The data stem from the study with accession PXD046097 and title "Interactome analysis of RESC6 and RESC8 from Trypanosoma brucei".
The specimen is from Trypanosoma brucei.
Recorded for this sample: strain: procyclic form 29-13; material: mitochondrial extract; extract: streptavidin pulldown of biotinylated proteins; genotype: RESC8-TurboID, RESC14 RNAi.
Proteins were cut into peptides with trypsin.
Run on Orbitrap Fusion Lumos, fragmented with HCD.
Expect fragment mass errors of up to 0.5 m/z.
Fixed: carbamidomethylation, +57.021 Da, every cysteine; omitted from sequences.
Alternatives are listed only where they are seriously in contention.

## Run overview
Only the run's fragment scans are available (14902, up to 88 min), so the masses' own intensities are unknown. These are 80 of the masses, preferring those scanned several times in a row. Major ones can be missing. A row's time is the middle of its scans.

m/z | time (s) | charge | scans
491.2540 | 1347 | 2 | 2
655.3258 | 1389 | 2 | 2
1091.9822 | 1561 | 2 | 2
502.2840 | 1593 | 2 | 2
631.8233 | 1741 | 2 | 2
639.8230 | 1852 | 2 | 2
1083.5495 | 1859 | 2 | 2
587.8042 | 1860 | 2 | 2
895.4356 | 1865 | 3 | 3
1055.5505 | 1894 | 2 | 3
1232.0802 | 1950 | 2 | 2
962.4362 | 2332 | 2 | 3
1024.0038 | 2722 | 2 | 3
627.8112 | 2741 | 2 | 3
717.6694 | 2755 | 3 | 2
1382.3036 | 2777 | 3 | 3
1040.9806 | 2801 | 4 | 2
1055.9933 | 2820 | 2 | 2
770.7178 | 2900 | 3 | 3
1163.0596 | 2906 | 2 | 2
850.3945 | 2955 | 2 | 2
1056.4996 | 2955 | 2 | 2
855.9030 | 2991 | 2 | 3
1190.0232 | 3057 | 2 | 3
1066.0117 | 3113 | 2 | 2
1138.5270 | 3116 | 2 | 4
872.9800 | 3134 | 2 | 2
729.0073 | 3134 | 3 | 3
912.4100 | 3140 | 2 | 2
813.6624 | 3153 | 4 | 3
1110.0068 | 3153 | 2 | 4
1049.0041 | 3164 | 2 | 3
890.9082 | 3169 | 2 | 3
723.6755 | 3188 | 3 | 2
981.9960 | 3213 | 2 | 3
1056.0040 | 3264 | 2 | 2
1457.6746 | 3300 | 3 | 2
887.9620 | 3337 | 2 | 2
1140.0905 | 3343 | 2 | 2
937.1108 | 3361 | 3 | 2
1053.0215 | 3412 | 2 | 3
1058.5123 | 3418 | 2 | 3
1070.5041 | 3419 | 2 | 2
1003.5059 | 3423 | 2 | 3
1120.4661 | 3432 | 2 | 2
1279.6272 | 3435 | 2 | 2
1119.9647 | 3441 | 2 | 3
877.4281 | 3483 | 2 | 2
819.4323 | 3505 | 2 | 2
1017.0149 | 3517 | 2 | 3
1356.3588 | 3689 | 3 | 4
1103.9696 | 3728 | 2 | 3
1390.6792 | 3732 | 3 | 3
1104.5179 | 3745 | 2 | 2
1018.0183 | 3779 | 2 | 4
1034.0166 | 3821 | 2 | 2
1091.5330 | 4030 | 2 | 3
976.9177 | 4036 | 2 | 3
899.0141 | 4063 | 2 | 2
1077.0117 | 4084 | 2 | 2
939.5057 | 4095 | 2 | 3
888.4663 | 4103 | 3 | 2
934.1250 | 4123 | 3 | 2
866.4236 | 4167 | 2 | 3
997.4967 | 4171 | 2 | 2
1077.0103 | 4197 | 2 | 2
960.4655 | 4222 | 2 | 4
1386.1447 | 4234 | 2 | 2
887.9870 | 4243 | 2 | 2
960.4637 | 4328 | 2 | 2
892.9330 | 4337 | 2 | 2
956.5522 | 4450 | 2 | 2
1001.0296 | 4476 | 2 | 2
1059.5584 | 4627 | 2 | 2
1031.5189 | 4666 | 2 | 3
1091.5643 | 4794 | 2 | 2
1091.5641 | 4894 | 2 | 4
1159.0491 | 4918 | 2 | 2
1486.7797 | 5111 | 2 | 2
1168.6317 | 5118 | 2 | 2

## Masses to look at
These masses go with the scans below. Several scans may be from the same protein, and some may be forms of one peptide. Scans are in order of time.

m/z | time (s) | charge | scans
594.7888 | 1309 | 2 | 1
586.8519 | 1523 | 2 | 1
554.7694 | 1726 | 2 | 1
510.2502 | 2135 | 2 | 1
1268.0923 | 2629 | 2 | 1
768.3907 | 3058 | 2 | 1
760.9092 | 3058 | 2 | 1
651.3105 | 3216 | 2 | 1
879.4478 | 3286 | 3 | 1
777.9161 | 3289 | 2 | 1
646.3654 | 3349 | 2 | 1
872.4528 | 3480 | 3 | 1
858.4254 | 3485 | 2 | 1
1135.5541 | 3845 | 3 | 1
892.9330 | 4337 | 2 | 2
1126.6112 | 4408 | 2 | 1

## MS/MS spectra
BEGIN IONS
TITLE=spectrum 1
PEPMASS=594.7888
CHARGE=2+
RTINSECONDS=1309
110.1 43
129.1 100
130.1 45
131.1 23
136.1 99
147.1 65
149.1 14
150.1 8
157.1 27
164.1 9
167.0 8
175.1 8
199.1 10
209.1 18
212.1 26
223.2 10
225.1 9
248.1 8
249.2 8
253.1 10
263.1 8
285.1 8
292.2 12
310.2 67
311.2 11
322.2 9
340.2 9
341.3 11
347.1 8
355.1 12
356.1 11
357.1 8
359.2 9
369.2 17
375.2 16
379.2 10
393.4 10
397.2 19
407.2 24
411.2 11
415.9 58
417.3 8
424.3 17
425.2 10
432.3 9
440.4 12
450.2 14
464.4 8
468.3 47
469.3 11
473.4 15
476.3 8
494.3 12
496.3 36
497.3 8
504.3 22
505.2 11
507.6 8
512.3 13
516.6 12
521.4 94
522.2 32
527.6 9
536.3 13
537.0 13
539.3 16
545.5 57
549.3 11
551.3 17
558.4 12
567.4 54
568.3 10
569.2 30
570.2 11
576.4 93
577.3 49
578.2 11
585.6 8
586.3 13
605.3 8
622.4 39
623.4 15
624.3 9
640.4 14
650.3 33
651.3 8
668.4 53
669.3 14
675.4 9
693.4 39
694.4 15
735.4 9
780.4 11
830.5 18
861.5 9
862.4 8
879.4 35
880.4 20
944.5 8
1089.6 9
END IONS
Labelled peaks: 147.1 y1 | 310.2 y2 | 424.3 y3 | 521.4 y4 | 622.4 y5 | 693.4 y6 | 347.1 y6^2+ | 830.5 y7 | 415.9 y7^2+ | 473.4 y8^2+ | 1089.6 y10 | 545.5 y10^2+ | 157.1 b2 | 359.2 b4 | 496.3 b5 | 567.4 b6 | 668.4 b7 | 879.4 b9 | 292.2 y2-H2O | 504.3 y4-NH3 | 605.3 y5-NH3 | 675.4 y6-H2O | 464.4 y8-H2O^2+ | 341.3 b4-H2O | 549.3 b6-H2O | 650.3 b7-H2O | 129.1 a2 | 110.1 immonium H | 136.1 immonium Y | 497.3 b5 13C | 522.2 y4 13C | 568.3 b6 13C | 623.4 y5 13C | 651.3 b7-H2O 13C | 669.3 b7 13C | 694.4 y6 13C | 880.4 b9 13C
Proposed peptide: VGSDHATPNYK (confident)

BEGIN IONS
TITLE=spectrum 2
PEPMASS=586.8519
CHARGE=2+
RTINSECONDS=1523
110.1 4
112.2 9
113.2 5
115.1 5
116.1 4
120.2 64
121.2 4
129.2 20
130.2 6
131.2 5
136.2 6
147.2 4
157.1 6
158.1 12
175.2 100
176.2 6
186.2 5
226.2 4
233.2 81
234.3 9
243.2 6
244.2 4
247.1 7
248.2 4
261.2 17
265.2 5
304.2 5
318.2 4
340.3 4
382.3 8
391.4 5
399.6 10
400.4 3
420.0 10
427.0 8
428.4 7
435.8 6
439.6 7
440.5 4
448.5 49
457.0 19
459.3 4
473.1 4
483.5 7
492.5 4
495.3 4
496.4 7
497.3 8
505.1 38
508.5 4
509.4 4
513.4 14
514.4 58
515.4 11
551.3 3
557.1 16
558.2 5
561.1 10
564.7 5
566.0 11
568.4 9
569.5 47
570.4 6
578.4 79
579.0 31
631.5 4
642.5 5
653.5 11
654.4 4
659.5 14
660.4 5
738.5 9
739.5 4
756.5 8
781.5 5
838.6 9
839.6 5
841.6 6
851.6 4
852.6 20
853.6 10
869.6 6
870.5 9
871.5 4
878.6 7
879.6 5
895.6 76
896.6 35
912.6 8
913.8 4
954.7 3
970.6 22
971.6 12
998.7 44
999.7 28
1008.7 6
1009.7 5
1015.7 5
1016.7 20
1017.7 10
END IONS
Labelled peaks: 175.2 y1 | 304.2 y2 | 514.4 y4 | 912.6 y8 | 457.0 y8^2+ | 513.4 y9^2+ | 261.2 b2 | 318.2 b3 | 659.5 b6 | 756.5 b7 | 869.6 b8 | 998.7 b9 | 157.1 y1-H2O | 158.1 y1-NH3 | 496.4 y4-H2O | 497.3 y4-NH3 | 653.5 y5-NH3 | 781.5 y6-NH3 | 838.6 y7-NH3 | 1008.7 y9-NH3 | 243.2 b2-H2O | 642.5 b6-NH3 | 738.5 b7-H2O | 851.6 b8-H2O | 852.6 b8-NH3 | 233.2 a2 | 841.6 a8 | 970.6 a9 | 515.4 y4 13C | 654.4 y5-NH3 13C | 660.4 b6 13C | 839.6 y7-NH3 13C | 853.6 b8-NH3 13C | 913.8 y8 13C | 999.7 b9 13C | 1009.7 y9-NH3 13C
Proposed peptide: FLGGKRPIER (confident)

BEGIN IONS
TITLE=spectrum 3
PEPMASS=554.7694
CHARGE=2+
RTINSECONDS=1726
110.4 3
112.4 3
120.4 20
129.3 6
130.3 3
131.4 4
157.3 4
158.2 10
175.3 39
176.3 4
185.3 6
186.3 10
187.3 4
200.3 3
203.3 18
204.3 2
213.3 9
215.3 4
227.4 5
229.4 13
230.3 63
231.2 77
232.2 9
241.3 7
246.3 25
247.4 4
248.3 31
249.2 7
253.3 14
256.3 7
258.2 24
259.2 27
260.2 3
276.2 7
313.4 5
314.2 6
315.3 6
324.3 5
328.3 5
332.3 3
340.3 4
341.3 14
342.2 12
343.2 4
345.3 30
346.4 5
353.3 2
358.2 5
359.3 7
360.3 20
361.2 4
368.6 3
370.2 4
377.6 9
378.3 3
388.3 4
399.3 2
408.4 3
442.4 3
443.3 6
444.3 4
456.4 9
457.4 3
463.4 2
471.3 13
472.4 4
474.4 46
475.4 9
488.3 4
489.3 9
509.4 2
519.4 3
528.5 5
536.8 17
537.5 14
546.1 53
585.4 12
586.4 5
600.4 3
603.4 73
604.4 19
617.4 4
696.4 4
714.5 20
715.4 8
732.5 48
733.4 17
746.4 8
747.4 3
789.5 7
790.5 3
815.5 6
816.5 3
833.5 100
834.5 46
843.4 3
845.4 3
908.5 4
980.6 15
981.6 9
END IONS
Labelled peaks: 175.3 y1 | 246.3 y2 | 345.3 y3 | 474.4 y4 | 603.4 y5 | 732.5 y6 | 833.5 y7 | 980.6 y8 | 276.2 b2 | 157.3 y1-H2O | 158.2 y1-NH3 | 328.3 y3-NH3 | 456.4 y4-H2O | 585.4 y5-H2O | 714.5 y6-H2O | 815.5 y7-H2O | 258.2 b2-H2O | 259.2 b2-NH3 | 359.3 b3-H2O | 360.3 b3-NH3 | 488.3 b4-H2O | 489.3 b4-NH3 | 617.4 b5-H2O | 746.4 b6-H2O | 845.4 b7-H2O | 248.3 a2 | 546.1 p-H2O^2+ | 361.2 b3-NH3 13C | 475.4 y4 13C | 604.4 y5 13C | 733.4 y6 13C | 834.5 y7 13C | 981.6 y8 13C
Proposed peptide: QFTEEEVAR (confident)

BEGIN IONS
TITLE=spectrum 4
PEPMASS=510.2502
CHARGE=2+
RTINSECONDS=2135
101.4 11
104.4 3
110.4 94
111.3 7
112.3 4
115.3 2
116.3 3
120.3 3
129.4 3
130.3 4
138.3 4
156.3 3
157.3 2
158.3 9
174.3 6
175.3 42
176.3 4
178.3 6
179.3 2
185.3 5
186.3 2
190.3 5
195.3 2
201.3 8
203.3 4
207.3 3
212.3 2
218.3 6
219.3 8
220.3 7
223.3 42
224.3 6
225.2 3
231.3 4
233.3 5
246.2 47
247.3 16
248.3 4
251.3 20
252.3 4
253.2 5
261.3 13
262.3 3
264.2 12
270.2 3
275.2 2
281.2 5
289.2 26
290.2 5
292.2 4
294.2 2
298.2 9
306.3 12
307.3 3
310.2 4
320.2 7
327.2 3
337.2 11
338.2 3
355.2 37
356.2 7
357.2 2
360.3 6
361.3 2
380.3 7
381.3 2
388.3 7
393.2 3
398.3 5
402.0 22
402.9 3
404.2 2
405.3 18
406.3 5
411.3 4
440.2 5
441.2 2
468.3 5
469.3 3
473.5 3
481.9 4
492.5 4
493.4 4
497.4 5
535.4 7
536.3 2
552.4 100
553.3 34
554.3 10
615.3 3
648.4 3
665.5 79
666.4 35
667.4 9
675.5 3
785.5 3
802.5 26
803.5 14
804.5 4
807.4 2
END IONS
Labelled peaks: 175.3 y1 | 306.3 y2 | 405.3 y3 | 552.4 y4 | 665.5 y5 | 802.5 y6 | 402.0 y6^2+ | 355.2 b3 | 468.3 b4 | 615.3 b5 | 289.2 y2-NH3 | 388.3 y3-NH3 | 535.4 y4-NH3 | 648.4 y5-NH3 | 785.5 y6-NH3 | 337.2 b3-H2O | 327.2 a3 | 356.2 b3 13C | 406.3 y3 13C | 536.3 y4-NH3 13C | 553.3 y4 13C | 666.4 y5 13C | 803.5 y6 13C
Proposed peptide: GCHIFVMR (confident)

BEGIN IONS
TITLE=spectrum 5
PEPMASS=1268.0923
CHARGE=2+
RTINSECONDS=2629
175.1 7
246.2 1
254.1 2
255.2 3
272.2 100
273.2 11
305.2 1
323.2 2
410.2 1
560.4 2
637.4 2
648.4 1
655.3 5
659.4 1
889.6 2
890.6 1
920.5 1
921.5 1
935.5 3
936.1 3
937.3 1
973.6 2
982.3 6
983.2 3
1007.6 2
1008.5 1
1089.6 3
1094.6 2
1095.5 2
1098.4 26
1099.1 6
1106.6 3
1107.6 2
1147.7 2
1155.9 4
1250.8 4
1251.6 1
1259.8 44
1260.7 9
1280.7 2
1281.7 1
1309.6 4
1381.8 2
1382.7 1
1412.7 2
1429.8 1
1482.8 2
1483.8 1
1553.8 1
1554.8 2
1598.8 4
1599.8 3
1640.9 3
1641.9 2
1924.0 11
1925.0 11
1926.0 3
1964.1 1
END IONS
Labelled peaks: 175.1 y1 | 272.2 y2 | 637.4 y5 | 1106.6 y10 | 1598.8 y14 | 935.5 y16^2+ | 1098.4 y19^2+ | 1155.9 y20^2+ | 1429.8 b12 | 255.2 y2-NH3 | 323.2 b3-H2O | 920.5 b8-NH3 | 1412.7 b12-NH3 | 1107.6 y10 13C | 1599.8 y14 13C
Proposed peptide: QPDPIDRDVTYEPSGVESYDPR (fairly confident)

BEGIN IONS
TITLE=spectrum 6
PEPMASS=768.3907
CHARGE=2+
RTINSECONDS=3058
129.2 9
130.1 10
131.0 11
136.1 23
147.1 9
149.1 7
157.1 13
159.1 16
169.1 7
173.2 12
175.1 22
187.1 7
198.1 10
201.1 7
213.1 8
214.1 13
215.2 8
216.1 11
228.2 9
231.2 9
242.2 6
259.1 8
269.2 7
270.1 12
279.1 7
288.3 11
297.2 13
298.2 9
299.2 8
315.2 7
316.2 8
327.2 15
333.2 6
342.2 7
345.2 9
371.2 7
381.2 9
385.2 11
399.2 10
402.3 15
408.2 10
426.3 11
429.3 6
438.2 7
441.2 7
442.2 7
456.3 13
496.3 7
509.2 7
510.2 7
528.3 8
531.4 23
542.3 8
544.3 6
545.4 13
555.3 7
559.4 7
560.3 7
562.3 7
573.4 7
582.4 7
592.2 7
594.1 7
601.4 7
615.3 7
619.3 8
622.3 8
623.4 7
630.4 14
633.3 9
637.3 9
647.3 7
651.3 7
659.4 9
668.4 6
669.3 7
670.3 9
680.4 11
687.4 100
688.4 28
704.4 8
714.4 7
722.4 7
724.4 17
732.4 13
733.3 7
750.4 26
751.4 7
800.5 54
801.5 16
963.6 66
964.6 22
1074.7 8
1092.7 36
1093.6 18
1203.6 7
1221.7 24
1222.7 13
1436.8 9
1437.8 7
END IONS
Labelled peaks: 175.1 y1 | 288.3 y2 | 402.3 y3 | 531.4 y4 | 630.4 y5 | 687.4 y6 | 800.5 y7 | 963.6 y8 | 1092.7 y9 | 1221.7 y10 | 1436.8 y13 | 157.1 b2 | 214.1 b3 | 315.2 b4 | 573.4 b6 | 385.2 y3-NH3 | 669.3 y6-H2O | 670.3 y6-NH3 | 1074.7 y9-H2O | 1203.6 y10-H2O | 297.2 b4-H2O | 426.3 b5-H2O | 555.3 b6-H2O | 129.2 a2 | 545.4 a6 | 136.1 immonium Y | 688.4 y6 13C | 801.5 y7 13C | 964.6 y8 13C | 1093.6 y9 13C | 1222.7 y10 13C | 1437.8 y13 13C
Proposed peptide: VGGTEEYLGVENLR (confident)

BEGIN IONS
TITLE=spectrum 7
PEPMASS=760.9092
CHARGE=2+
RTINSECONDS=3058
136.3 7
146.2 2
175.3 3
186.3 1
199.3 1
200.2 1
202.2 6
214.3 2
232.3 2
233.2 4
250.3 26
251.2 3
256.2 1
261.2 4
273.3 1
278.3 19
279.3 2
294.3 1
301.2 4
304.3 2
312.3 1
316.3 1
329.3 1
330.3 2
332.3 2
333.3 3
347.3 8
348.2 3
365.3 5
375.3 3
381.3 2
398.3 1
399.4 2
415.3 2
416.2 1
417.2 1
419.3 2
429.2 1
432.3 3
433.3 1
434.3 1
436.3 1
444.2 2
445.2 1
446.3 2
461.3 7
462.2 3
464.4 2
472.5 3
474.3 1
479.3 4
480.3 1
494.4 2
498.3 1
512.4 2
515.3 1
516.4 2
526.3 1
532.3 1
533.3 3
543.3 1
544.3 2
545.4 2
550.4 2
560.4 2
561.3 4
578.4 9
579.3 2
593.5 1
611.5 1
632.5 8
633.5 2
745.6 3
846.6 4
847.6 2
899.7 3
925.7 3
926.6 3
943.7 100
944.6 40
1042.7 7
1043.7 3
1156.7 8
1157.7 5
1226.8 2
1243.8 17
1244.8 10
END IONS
Labelled peaks: 175.3 y1 | 333.3 y3 | 432.3 y4 | 545.4 y5 | 632.5 y6 | 745.6 y7 | 846.6 y8 | 943.7 y9 | 472.5 y9^2+ | 1042.7 y10 | 1156.7 y11 | 1243.8 y12 | 278.3 b2 | 365.3 b3 | 479.3 b4 | 578.4 b5 | 925.7 y9-H2O | 261.2 b2-NH3 | 347.3 b3-H2O | 461.3 b4-H2O | 561.3 b5-NH3 | 250.3 a2 | 550.4 a5 | 136.3 immonium Y | 480.3 b4 13C | 579.3 b5 13C | 633.5 y6 13C | 847.6 y8 13C | 944.6 y9 13C | 1043.7 y10 13C | 1157.7 y11 13C | 1244.8 y12 13C
Proposed peptide: NYSNVPTISIVTGR (confident)

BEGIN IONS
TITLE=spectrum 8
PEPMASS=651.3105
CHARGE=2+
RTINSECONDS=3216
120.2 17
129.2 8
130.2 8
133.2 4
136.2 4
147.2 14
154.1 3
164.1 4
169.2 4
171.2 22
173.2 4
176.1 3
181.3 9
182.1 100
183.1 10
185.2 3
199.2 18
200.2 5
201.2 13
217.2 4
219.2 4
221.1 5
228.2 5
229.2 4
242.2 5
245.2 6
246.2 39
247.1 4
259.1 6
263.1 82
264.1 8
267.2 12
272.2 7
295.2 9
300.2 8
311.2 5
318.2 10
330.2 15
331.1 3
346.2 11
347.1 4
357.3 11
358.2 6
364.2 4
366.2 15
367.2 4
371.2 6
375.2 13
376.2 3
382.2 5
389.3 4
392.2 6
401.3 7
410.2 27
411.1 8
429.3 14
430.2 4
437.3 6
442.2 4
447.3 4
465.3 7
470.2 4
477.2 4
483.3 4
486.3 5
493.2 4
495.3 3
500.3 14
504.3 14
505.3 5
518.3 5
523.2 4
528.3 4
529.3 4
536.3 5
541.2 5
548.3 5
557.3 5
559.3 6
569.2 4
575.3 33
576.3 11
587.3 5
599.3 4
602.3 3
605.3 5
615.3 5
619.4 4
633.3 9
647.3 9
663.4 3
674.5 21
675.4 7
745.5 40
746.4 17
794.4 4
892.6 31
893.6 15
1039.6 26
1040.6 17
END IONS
Labelled peaks: 147.2 y1 | 246.2 y2 | 375.2 y3 | 504.3 y4 | 575.3 y5 | 674.5 y6 | 745.5 y7 | 892.6 y8 | 1039.6 y9 | 263.1 b2 | 410.2 b3 | 557.3 b4 | 129.2 y1-H2O | 228.2 y2-H2O | 357.3 y3-H2O | 486.3 y4-H2O | 392.2 b3-H2O | 382.2 a3 | 529.3 a4 | 120.2 immonium F | 376.2 y3 13C | 411.1 b3 13C | 505.3 y4 13C | 576.3 y5 13C | 675.4 y6 13C | 746.4 y7 13C | 893.6 y8 13C | 1040.6 y9 13C
Proposed peptide: DM[Oxidation]FFAVAEEVK (confident)

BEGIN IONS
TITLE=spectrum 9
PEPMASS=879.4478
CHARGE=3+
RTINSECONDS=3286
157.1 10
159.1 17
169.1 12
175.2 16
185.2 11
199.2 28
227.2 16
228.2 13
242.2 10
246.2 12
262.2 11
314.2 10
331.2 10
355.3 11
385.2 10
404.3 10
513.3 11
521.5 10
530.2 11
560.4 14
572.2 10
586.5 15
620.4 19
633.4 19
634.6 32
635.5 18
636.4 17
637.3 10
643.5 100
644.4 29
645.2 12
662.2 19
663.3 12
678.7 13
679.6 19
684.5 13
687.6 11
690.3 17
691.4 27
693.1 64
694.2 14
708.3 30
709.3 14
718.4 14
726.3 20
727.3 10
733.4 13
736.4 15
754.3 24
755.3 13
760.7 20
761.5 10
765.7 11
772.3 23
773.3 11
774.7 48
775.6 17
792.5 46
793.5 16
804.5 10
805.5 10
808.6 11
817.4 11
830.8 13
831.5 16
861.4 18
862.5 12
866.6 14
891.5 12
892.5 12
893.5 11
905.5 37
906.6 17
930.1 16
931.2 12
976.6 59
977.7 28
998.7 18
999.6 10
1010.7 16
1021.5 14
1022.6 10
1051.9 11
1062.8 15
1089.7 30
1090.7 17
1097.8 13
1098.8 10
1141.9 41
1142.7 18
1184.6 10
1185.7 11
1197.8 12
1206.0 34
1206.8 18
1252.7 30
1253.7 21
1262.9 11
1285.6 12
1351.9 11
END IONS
Labelled peaks: 175.2 y1 | 620.4 y5 | 691.4 y6 | 792.5 y7 | 905.5 y8 | 976.6 y9 | 1089.7 y10 | 1252.7 y11 | 1351.9 y12 | 930.1 y16^2+ | 998.7 y17^2+ | 1062.8 y18^2+ | 1141.9 y20^2+ | 1206.0 y21^2+ | 227.2 b2 | 355.3 b3 | 513.3 b5 | 892.5 b8 | 1285.6 b11 | 643.5 b11^2+ | 693.1 b12^2+ | 774.7 b13^2+ | 866.6 b15^2+ | 157.1 y1-H2O | 634.6 b11-H2O^2+ | 199.2 a2 | 793.5 y7 13C | 906.6 y8 13C | 977.7 y9 13C | 1090.7 y10 13C | 1253.7 y11 13C
Proposed peptide: ILQSAQHNQQDVYIALTAACTLR + a sodium ion in place of a proton (+21.982 Da) (site open) (fairly confident)

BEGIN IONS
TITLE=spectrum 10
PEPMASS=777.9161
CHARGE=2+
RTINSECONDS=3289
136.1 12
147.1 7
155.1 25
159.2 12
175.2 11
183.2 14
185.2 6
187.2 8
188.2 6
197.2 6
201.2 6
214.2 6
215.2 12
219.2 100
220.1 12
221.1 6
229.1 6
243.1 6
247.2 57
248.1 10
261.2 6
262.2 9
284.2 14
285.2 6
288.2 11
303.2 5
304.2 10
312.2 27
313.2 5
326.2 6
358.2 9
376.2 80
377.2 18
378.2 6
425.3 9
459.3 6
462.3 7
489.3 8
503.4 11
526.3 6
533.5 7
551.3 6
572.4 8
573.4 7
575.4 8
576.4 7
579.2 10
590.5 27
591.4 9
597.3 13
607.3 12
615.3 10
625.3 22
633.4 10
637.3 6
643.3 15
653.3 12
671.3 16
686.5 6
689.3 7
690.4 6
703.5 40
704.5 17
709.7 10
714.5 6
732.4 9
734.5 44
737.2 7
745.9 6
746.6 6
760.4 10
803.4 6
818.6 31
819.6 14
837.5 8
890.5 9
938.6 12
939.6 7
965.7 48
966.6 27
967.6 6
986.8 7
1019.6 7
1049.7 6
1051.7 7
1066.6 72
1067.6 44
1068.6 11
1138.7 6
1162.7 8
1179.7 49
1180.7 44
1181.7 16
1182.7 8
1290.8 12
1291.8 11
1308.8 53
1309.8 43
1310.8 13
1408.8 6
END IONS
Labelled peaks: 147.1 y1 | 303.2 y2 | 503.4 y4 | 590.5 y5 | 703.5 y6 | 818.6 y7 | 965.7 y8 | 1066.6 y9 | 1179.7 y10 | 1308.8 y11 | 247.2 b2 | 376.2 b3 | 489.3 b4 | 1408.8 b12 | 686.5 y6-NH3 | 1049.7 y9-NH3 | 1162.7 y10-NH3 | 1290.8 y11-H2O | 229.1 b2-H2O | 358.2 b3-H2O | 219.2 a2 | 572.4 b5-H2O or y5-H2O | 377.2 b3 13C | 591.4 y5 13C | 819.6 y7 13C | 966.6 y8 13C | 1067.6 y9 13C | 1180.7 y10 13C | 1309.8 y11 13C
Proposed peptide: M[Oxidation]VELTFDLSSLRK (confident)

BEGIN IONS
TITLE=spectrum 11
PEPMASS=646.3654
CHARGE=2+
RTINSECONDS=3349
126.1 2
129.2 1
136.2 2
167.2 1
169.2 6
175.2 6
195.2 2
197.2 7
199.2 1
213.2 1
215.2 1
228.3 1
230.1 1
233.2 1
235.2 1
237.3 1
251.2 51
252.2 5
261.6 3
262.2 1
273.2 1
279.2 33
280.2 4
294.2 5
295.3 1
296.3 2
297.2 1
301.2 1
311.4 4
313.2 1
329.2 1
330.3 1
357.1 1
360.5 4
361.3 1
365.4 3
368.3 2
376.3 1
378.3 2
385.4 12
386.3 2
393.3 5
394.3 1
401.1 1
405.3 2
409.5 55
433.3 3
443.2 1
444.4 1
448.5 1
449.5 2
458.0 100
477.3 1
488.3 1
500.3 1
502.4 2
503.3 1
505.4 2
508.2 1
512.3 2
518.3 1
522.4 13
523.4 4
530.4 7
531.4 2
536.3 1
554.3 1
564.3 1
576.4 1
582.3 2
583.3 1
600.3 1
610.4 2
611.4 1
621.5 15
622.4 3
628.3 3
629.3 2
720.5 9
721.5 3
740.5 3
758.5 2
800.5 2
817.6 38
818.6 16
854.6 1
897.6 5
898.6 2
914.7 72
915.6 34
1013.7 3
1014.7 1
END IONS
Labelled peaks: 175.2 y1 | 385.4 y3 | 522.4 y4 | 621.5 y5 | 311.4 y5^2+ | 720.5 y6 | 817.6 y7 | 409.5 y7^2+ | 914.7 y8 | 458.0 y8^2+ | 1013.7 y9 | 279.2 b2 | 378.3 b3 | 368.3 y3-NH3 | 897.6 y8-NH3 | 251.2 a2 | 136.2 immonium Y | 386.3 y3 13C | 523.4 y4 13C | 622.4 y5 13C | 721.5 y6 13C | 818.6 y7 13C | 898.6 y8-NH3 13C | 915.6 y8 13C | 1014.7 y9 13C
Proposed peptide: DYVPPVVHPLR (confident)

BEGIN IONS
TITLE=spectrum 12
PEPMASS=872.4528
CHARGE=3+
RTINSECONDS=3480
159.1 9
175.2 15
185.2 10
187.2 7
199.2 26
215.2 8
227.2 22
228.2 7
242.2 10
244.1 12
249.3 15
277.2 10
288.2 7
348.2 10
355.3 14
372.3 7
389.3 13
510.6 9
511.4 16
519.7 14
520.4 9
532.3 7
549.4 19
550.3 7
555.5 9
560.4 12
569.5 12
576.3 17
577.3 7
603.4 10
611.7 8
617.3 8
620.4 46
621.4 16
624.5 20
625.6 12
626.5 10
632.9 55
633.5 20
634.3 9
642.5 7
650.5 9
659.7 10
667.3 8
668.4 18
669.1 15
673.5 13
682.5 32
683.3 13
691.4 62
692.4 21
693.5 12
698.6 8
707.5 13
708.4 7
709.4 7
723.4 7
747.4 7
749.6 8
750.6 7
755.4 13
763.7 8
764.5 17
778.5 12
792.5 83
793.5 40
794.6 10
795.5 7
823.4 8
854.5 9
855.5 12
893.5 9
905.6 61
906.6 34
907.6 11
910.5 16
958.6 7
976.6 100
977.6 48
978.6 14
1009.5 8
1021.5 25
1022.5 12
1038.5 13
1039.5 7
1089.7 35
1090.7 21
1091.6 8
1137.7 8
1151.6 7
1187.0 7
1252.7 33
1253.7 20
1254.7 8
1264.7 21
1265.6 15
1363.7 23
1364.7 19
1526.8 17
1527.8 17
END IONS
Relative to scan 9, this peptide measures about 20.99 Da lighter. Shared peaks include scan 9's y1, y5, y6, y7, y8, y9, y10 and y11. Moved by the same mass, divided by the ion's charge: that scan's b11 to 1264.7, b11^2+ to 632.9, b12^2+ to 682.5.
Labelled peaks: 175.2 y1 | 288.2 y2 | 389.3 y3 | 549.4 y4 | 620.4 y5 | 691.4 y6 | 792.5 y7 | 905.6 y8 | 976.6 y9 | 1089.7 y10 | 1252.7 y11 | 227.2 b2 | 355.3 b3 | 778.5 b7 | 893.5 b8 | 1021.5 b9 | 511.4 b9^2+ | 1264.7 b11 | 632.9 b11^2+ | 1363.7 b12 | 682.5 b12^2+ | 1526.8 b13 | 372.3 y3-NH3 | 532.3 y4-NH3 | 958.6 y9-H2O | 667.3 y12-H2O^2+ | 199.2 a2 | 550.3 y4 13C | 621.4 y5 13C | 692.4 y6 13C | 793.5 y7 13C | 906.6 y8 13C | 977.6 y9 13C | 1022.5 b9 13C | 1090.7 y10 13C | 1253.7 y11 13C | 1265.6 b11 13C | 1364.7 b12 13C | 1527.8 b13 13C
Proposed peptide: ILQSAQHN[Deamidated]QQDVYIALTAACTLR (leaning); alternatively ILQSAQ[Deamidated]HNQQDVYIALTAACTLR (doubtful); alternatively ILQSAQHNQ[Deamidated]QDVYIALTAACTLR (doubtful)
The doubt is over which residue is modified.

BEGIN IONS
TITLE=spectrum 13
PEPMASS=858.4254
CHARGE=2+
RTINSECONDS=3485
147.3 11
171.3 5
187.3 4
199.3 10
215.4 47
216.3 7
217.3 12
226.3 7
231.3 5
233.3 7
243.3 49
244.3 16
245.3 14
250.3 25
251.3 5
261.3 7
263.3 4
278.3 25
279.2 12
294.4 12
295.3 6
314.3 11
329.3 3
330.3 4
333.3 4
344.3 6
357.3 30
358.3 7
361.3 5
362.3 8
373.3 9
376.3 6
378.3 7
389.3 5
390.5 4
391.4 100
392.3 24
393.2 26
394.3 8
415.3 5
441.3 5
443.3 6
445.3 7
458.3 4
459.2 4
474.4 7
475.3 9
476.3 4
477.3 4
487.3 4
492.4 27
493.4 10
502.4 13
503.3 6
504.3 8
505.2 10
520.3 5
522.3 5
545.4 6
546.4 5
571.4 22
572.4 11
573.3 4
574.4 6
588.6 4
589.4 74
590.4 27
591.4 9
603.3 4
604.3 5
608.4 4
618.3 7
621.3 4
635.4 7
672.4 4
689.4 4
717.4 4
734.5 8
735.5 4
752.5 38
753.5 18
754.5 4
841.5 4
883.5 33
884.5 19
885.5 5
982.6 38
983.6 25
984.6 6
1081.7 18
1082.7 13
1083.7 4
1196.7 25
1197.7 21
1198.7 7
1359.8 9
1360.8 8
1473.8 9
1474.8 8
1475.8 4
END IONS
Labelled peaks: 147.3 y1 | 294.4 y2 | 391.4 y3 | 589.4 y5 | 752.5 y6 | 883.5 y7 | 982.6 y8 | 1081.7 y9 | 1196.7 y10 | 1359.8 y11 | 1473.8 y12 | 243.3 b2 | 357.3 b3 | 520.3 b4 | 635.4 b5 | 734.5 b6 | 373.3 y3-H2O | 474.4 y4-H2O | 475.3 y4-NH3 | 571.4 y5-H2O | 502.4 b4-H2O | 618.3 b5-NH3 | 717.4 b6-NH3 | 215.4 a2 | 329.3 a3 | 492.4 y4 or a4 | 358.3 b3 13C | 392.3 y3 13C | 476.3 y4-NH3 13C | 590.4 y5 13C | 753.5 y6 13C | 884.5 y7 13C | 983.6 y8 13C | 1082.7 y9 13C | 1197.7 y10 13C | 1360.8 y11 13C | 1474.8 y12 13C
Proposed peptide: LENYDVVMYPTPFK (confident)

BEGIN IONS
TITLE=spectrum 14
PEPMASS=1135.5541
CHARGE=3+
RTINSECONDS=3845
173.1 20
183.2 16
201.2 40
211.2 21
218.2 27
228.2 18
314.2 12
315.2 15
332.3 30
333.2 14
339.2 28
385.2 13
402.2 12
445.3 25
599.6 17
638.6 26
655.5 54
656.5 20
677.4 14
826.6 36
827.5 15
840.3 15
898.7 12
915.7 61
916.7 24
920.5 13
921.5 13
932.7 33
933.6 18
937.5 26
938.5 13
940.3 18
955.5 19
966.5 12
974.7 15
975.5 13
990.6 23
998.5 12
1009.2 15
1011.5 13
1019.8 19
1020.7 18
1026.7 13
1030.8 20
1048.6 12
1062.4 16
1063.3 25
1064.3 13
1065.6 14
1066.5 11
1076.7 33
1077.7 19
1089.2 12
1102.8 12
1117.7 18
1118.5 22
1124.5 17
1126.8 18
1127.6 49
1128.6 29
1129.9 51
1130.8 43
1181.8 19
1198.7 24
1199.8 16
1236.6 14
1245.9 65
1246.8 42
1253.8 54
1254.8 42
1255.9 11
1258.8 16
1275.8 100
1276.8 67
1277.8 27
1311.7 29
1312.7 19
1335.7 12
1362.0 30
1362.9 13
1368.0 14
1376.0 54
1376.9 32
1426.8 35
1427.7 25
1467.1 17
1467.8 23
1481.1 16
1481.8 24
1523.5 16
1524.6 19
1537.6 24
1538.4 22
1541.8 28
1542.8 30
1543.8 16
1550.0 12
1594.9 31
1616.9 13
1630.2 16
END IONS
Labelled peaks: 218.2 y2 | 332.3 y3 | 445.3 y4 | 655.5 y6 | 915.7 y8 | 1253.8 y11 | 932.7 y16^2+ | 201.2 b2 | 826.6 b8 | 955.5 b9 | 1127.6 b11 | 1198.7 b12 | 1311.7 b13 | 1426.8 b14 | 1541.8 b15 | 940.3 b18^2+ | 1076.7 b20^2+ | 1181.8 b22^2+ | 1245.9 b23^2+ | 1481.1 b27^2+ | 1630.2 b30^2+ | 315.2 y3-NH3 | 1026.7 y9-NH3 | 183.2 b2-H2O | 937.5 b9-H2O | 173.1 a2 | 314.2 b3 or y3-H2O | 1376.0 b25^2+ or y25^2+ | 1129.9 p-H2O^3+ | 827.5 b8 13C | 916.7 y8 13C | 1128.6 b11 13C | 1199.8 b12 13C | 1254.8 y11 13C | 1312.7 b13 13C | 1427.7 b14 13C | 1542.8 b15 13C
Proposed peptide: SLLPSRGDEGDAIDDGEECIPLQPYPLLNAK plus a sodium ion in place of a proton (+21.982 Da), site not determined (fairly confident)

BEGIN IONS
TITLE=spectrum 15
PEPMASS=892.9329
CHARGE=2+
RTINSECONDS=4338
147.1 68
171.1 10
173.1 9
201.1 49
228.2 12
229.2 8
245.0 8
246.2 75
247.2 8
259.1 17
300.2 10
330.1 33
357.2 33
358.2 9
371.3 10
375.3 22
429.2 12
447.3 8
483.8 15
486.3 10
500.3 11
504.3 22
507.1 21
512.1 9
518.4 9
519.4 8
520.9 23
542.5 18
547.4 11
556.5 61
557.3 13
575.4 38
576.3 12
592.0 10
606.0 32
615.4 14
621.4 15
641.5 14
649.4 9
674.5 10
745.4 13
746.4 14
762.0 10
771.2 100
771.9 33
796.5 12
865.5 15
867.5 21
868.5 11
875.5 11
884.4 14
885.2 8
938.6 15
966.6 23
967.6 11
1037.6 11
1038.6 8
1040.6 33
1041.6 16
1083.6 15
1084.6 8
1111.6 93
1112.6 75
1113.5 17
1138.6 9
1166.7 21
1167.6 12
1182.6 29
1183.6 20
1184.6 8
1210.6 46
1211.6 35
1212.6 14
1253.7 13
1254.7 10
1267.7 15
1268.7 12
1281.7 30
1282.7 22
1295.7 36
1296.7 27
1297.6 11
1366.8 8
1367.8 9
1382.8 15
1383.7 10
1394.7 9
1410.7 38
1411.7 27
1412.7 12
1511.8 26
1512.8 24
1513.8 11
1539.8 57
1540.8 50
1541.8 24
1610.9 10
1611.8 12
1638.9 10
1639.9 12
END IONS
Relative to scan 8, this peptide measures about 483.24 Da heavier. The peaks in common include that scan's y1, y2, y3, y4, y5, y6 and y7. Moved by the same mass: scan 8's b2 to 746.4 (b6 here), b4 to 1040.6 (b8 here).
Labelled peaks: 147.1 y1 | 246.2 y2 | 375.3 y3 | 504.3 y4 | 575.4 y5 | 674.5 y6 | 745.4 y7 | 771.2 y13^2+ | 245.0 b2 | 500.3 b4 | 615.4 b5 | 746.4 b6 | 1040.6 b8 | 1111.6 b9 | 556.5 b9^2+ | 1210.6 b10 | 606.0 b10^2+ | 1281.7 b11 | 1410.7 b12 | 1539.8 b13 | 1638.9 b14 | 228.2 y2-H2O | 357.2 y3-H2O | 486.3 y4-H2O | 1267.7 y11-H2O | 1182.6 a10 | 1253.7 a11 | 1382.8 a12 | 1511.8 a13 | 1610.9 a14 | 875.5 b7-H2O or y8-NH3 | 358.2 y3-H2O 13C | 576.3 y5 13C | 1041.6 b8 13C | 1112.6 b9 13C | 1211.6 b10 13C | 1282.7 b11 13C | 1411.7 b12 13C | 1639.9 b14 13C
Proposed peptide: EDVRDMFFAVAEEVK (confident)

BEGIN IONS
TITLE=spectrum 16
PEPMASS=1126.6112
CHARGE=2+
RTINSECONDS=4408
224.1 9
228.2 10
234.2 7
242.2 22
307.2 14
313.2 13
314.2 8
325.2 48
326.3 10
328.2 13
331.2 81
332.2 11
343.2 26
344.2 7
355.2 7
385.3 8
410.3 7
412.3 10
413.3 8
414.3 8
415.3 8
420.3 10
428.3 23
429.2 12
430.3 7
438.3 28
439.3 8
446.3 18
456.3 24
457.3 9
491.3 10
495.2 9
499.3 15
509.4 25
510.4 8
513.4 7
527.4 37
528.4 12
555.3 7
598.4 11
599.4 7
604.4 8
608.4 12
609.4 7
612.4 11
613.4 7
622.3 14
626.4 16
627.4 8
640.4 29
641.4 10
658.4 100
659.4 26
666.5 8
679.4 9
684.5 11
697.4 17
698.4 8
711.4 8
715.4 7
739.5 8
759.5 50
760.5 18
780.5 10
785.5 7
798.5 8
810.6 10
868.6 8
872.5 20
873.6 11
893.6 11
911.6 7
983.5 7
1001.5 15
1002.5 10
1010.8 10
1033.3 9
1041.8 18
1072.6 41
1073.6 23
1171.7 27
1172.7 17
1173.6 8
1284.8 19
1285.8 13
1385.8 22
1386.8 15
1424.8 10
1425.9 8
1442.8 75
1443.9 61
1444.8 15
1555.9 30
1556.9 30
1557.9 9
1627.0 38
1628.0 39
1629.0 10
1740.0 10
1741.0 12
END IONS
Labelled peaks: 234.2 y2 | 331.2 y3 | 446.3 y4 | 658.4 y6 | 759.5 y7 | 872.5 y8 | 1001.5 y9 | 1072.6 y10 | 1171.7 y11 | 1284.8 y12 | 1385.8 y13 | 1442.8 y14 | 1555.9 y15 | 1627.0 y16 | 1740.0 y17 | 1041.8 y21^2+ | 325.2 b4 | 412.3 b5 | 513.4 b6 | 626.4 b7 | 697.4 b8 | 810.6 b9 | 428.3 y4-H2O | 640.4 y6-H2O | 983.5 y9-H2O | 1424.8 y14-H2O | 307.2 b4-H2O | 495.2 b6-H2O | 608.4 b7-H2O | 679.4 b8-H2O | 598.4 a7 | 627.4 b7 13C | 659.4 y6 13C | 698.4 b8 13C | 760.5 y7 13C | 873.6 y8 13C | 1002.5 y9 13C | 1073.6 y10 13C | 1172.7 y11 13C | 1285.8 y12 13C | 1386.8 y13 13C | 1425.9 y14-H2O 13C | 1443.9 y14 13C | 1556.9 y15 13C | 1628.0 y16 13C | 1741.0 y17 13C
Proposed peptide: VAPGSTIALGTLVAEITPDDPSK (confident)

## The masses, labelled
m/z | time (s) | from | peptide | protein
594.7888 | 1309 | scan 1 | VGSDHATPNYK | Tb08.10K10.720
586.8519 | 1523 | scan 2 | FLGGKRPIER | Tb08.10K10.720
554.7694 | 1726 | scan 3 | QFTEEEVAR | Tb08.10K10.720
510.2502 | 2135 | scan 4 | GCHIFVMR | Tb08.10K10.720
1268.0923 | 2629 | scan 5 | QPDPIDRDVTYEPSGVESYDPR | Tb08.10K10.720
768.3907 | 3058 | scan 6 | VGGTEEYLGVENLR | Tb08.10K10.720
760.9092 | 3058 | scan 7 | NYSNVPTISIVTGR | Tb08.10K10.720
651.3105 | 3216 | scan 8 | DM[Oxidation]FFAVAEEVK | Tb08.10K10.720
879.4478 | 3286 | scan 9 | ILQSAQHNQQDVYIALTAACTLR + a sodium ion in place of a proton (+21.982 Da) (site open) | Tb08.10K10.720
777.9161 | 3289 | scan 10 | M[Oxidation]VELTFDLSSLRK | Tb08.10K10.720
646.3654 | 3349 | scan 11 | DYVPPVVHPLR | Tb08.10K10.720
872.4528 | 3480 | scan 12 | ILQSAQHN[Deamidated]QQDVYIALTAACTLR (site uncertain) | Tb08.10K10.720
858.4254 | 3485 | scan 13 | LENYDVVMYPTPFK | Tb08.10K10.720
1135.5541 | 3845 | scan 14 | SLLPSRGDEGDAIDDGEECIPLQPYPLLNAK + a sodium ion in place of a proton (+21.982 Da) (site open) | Tb08.10K10.720
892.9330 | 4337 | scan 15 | EDVRDMFFAVAEEVK | Tb08.10K10.720
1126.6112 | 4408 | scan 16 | VAPGSTIALGTLVAEITPDDPSK | Tb08.10K10.720

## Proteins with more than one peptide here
- Scans 1, 2, 3, 4, 5, 6, 7, 8, 9, 10, 11, 12, 13, 14, 15 and 16: 15 peptides of Acetyl-CoA carboxylase, putative (Tb08.10K10.720, Q57YR7). These scans cover residues 23-32, 235-257, 528-550, 714-736, 825-835, 1095-1103, 1169-1182, 1259-1271, 1393-1423, 1638-1651, 1663-1676, 1753-1763 and 1773-1794 of its 2181 residues.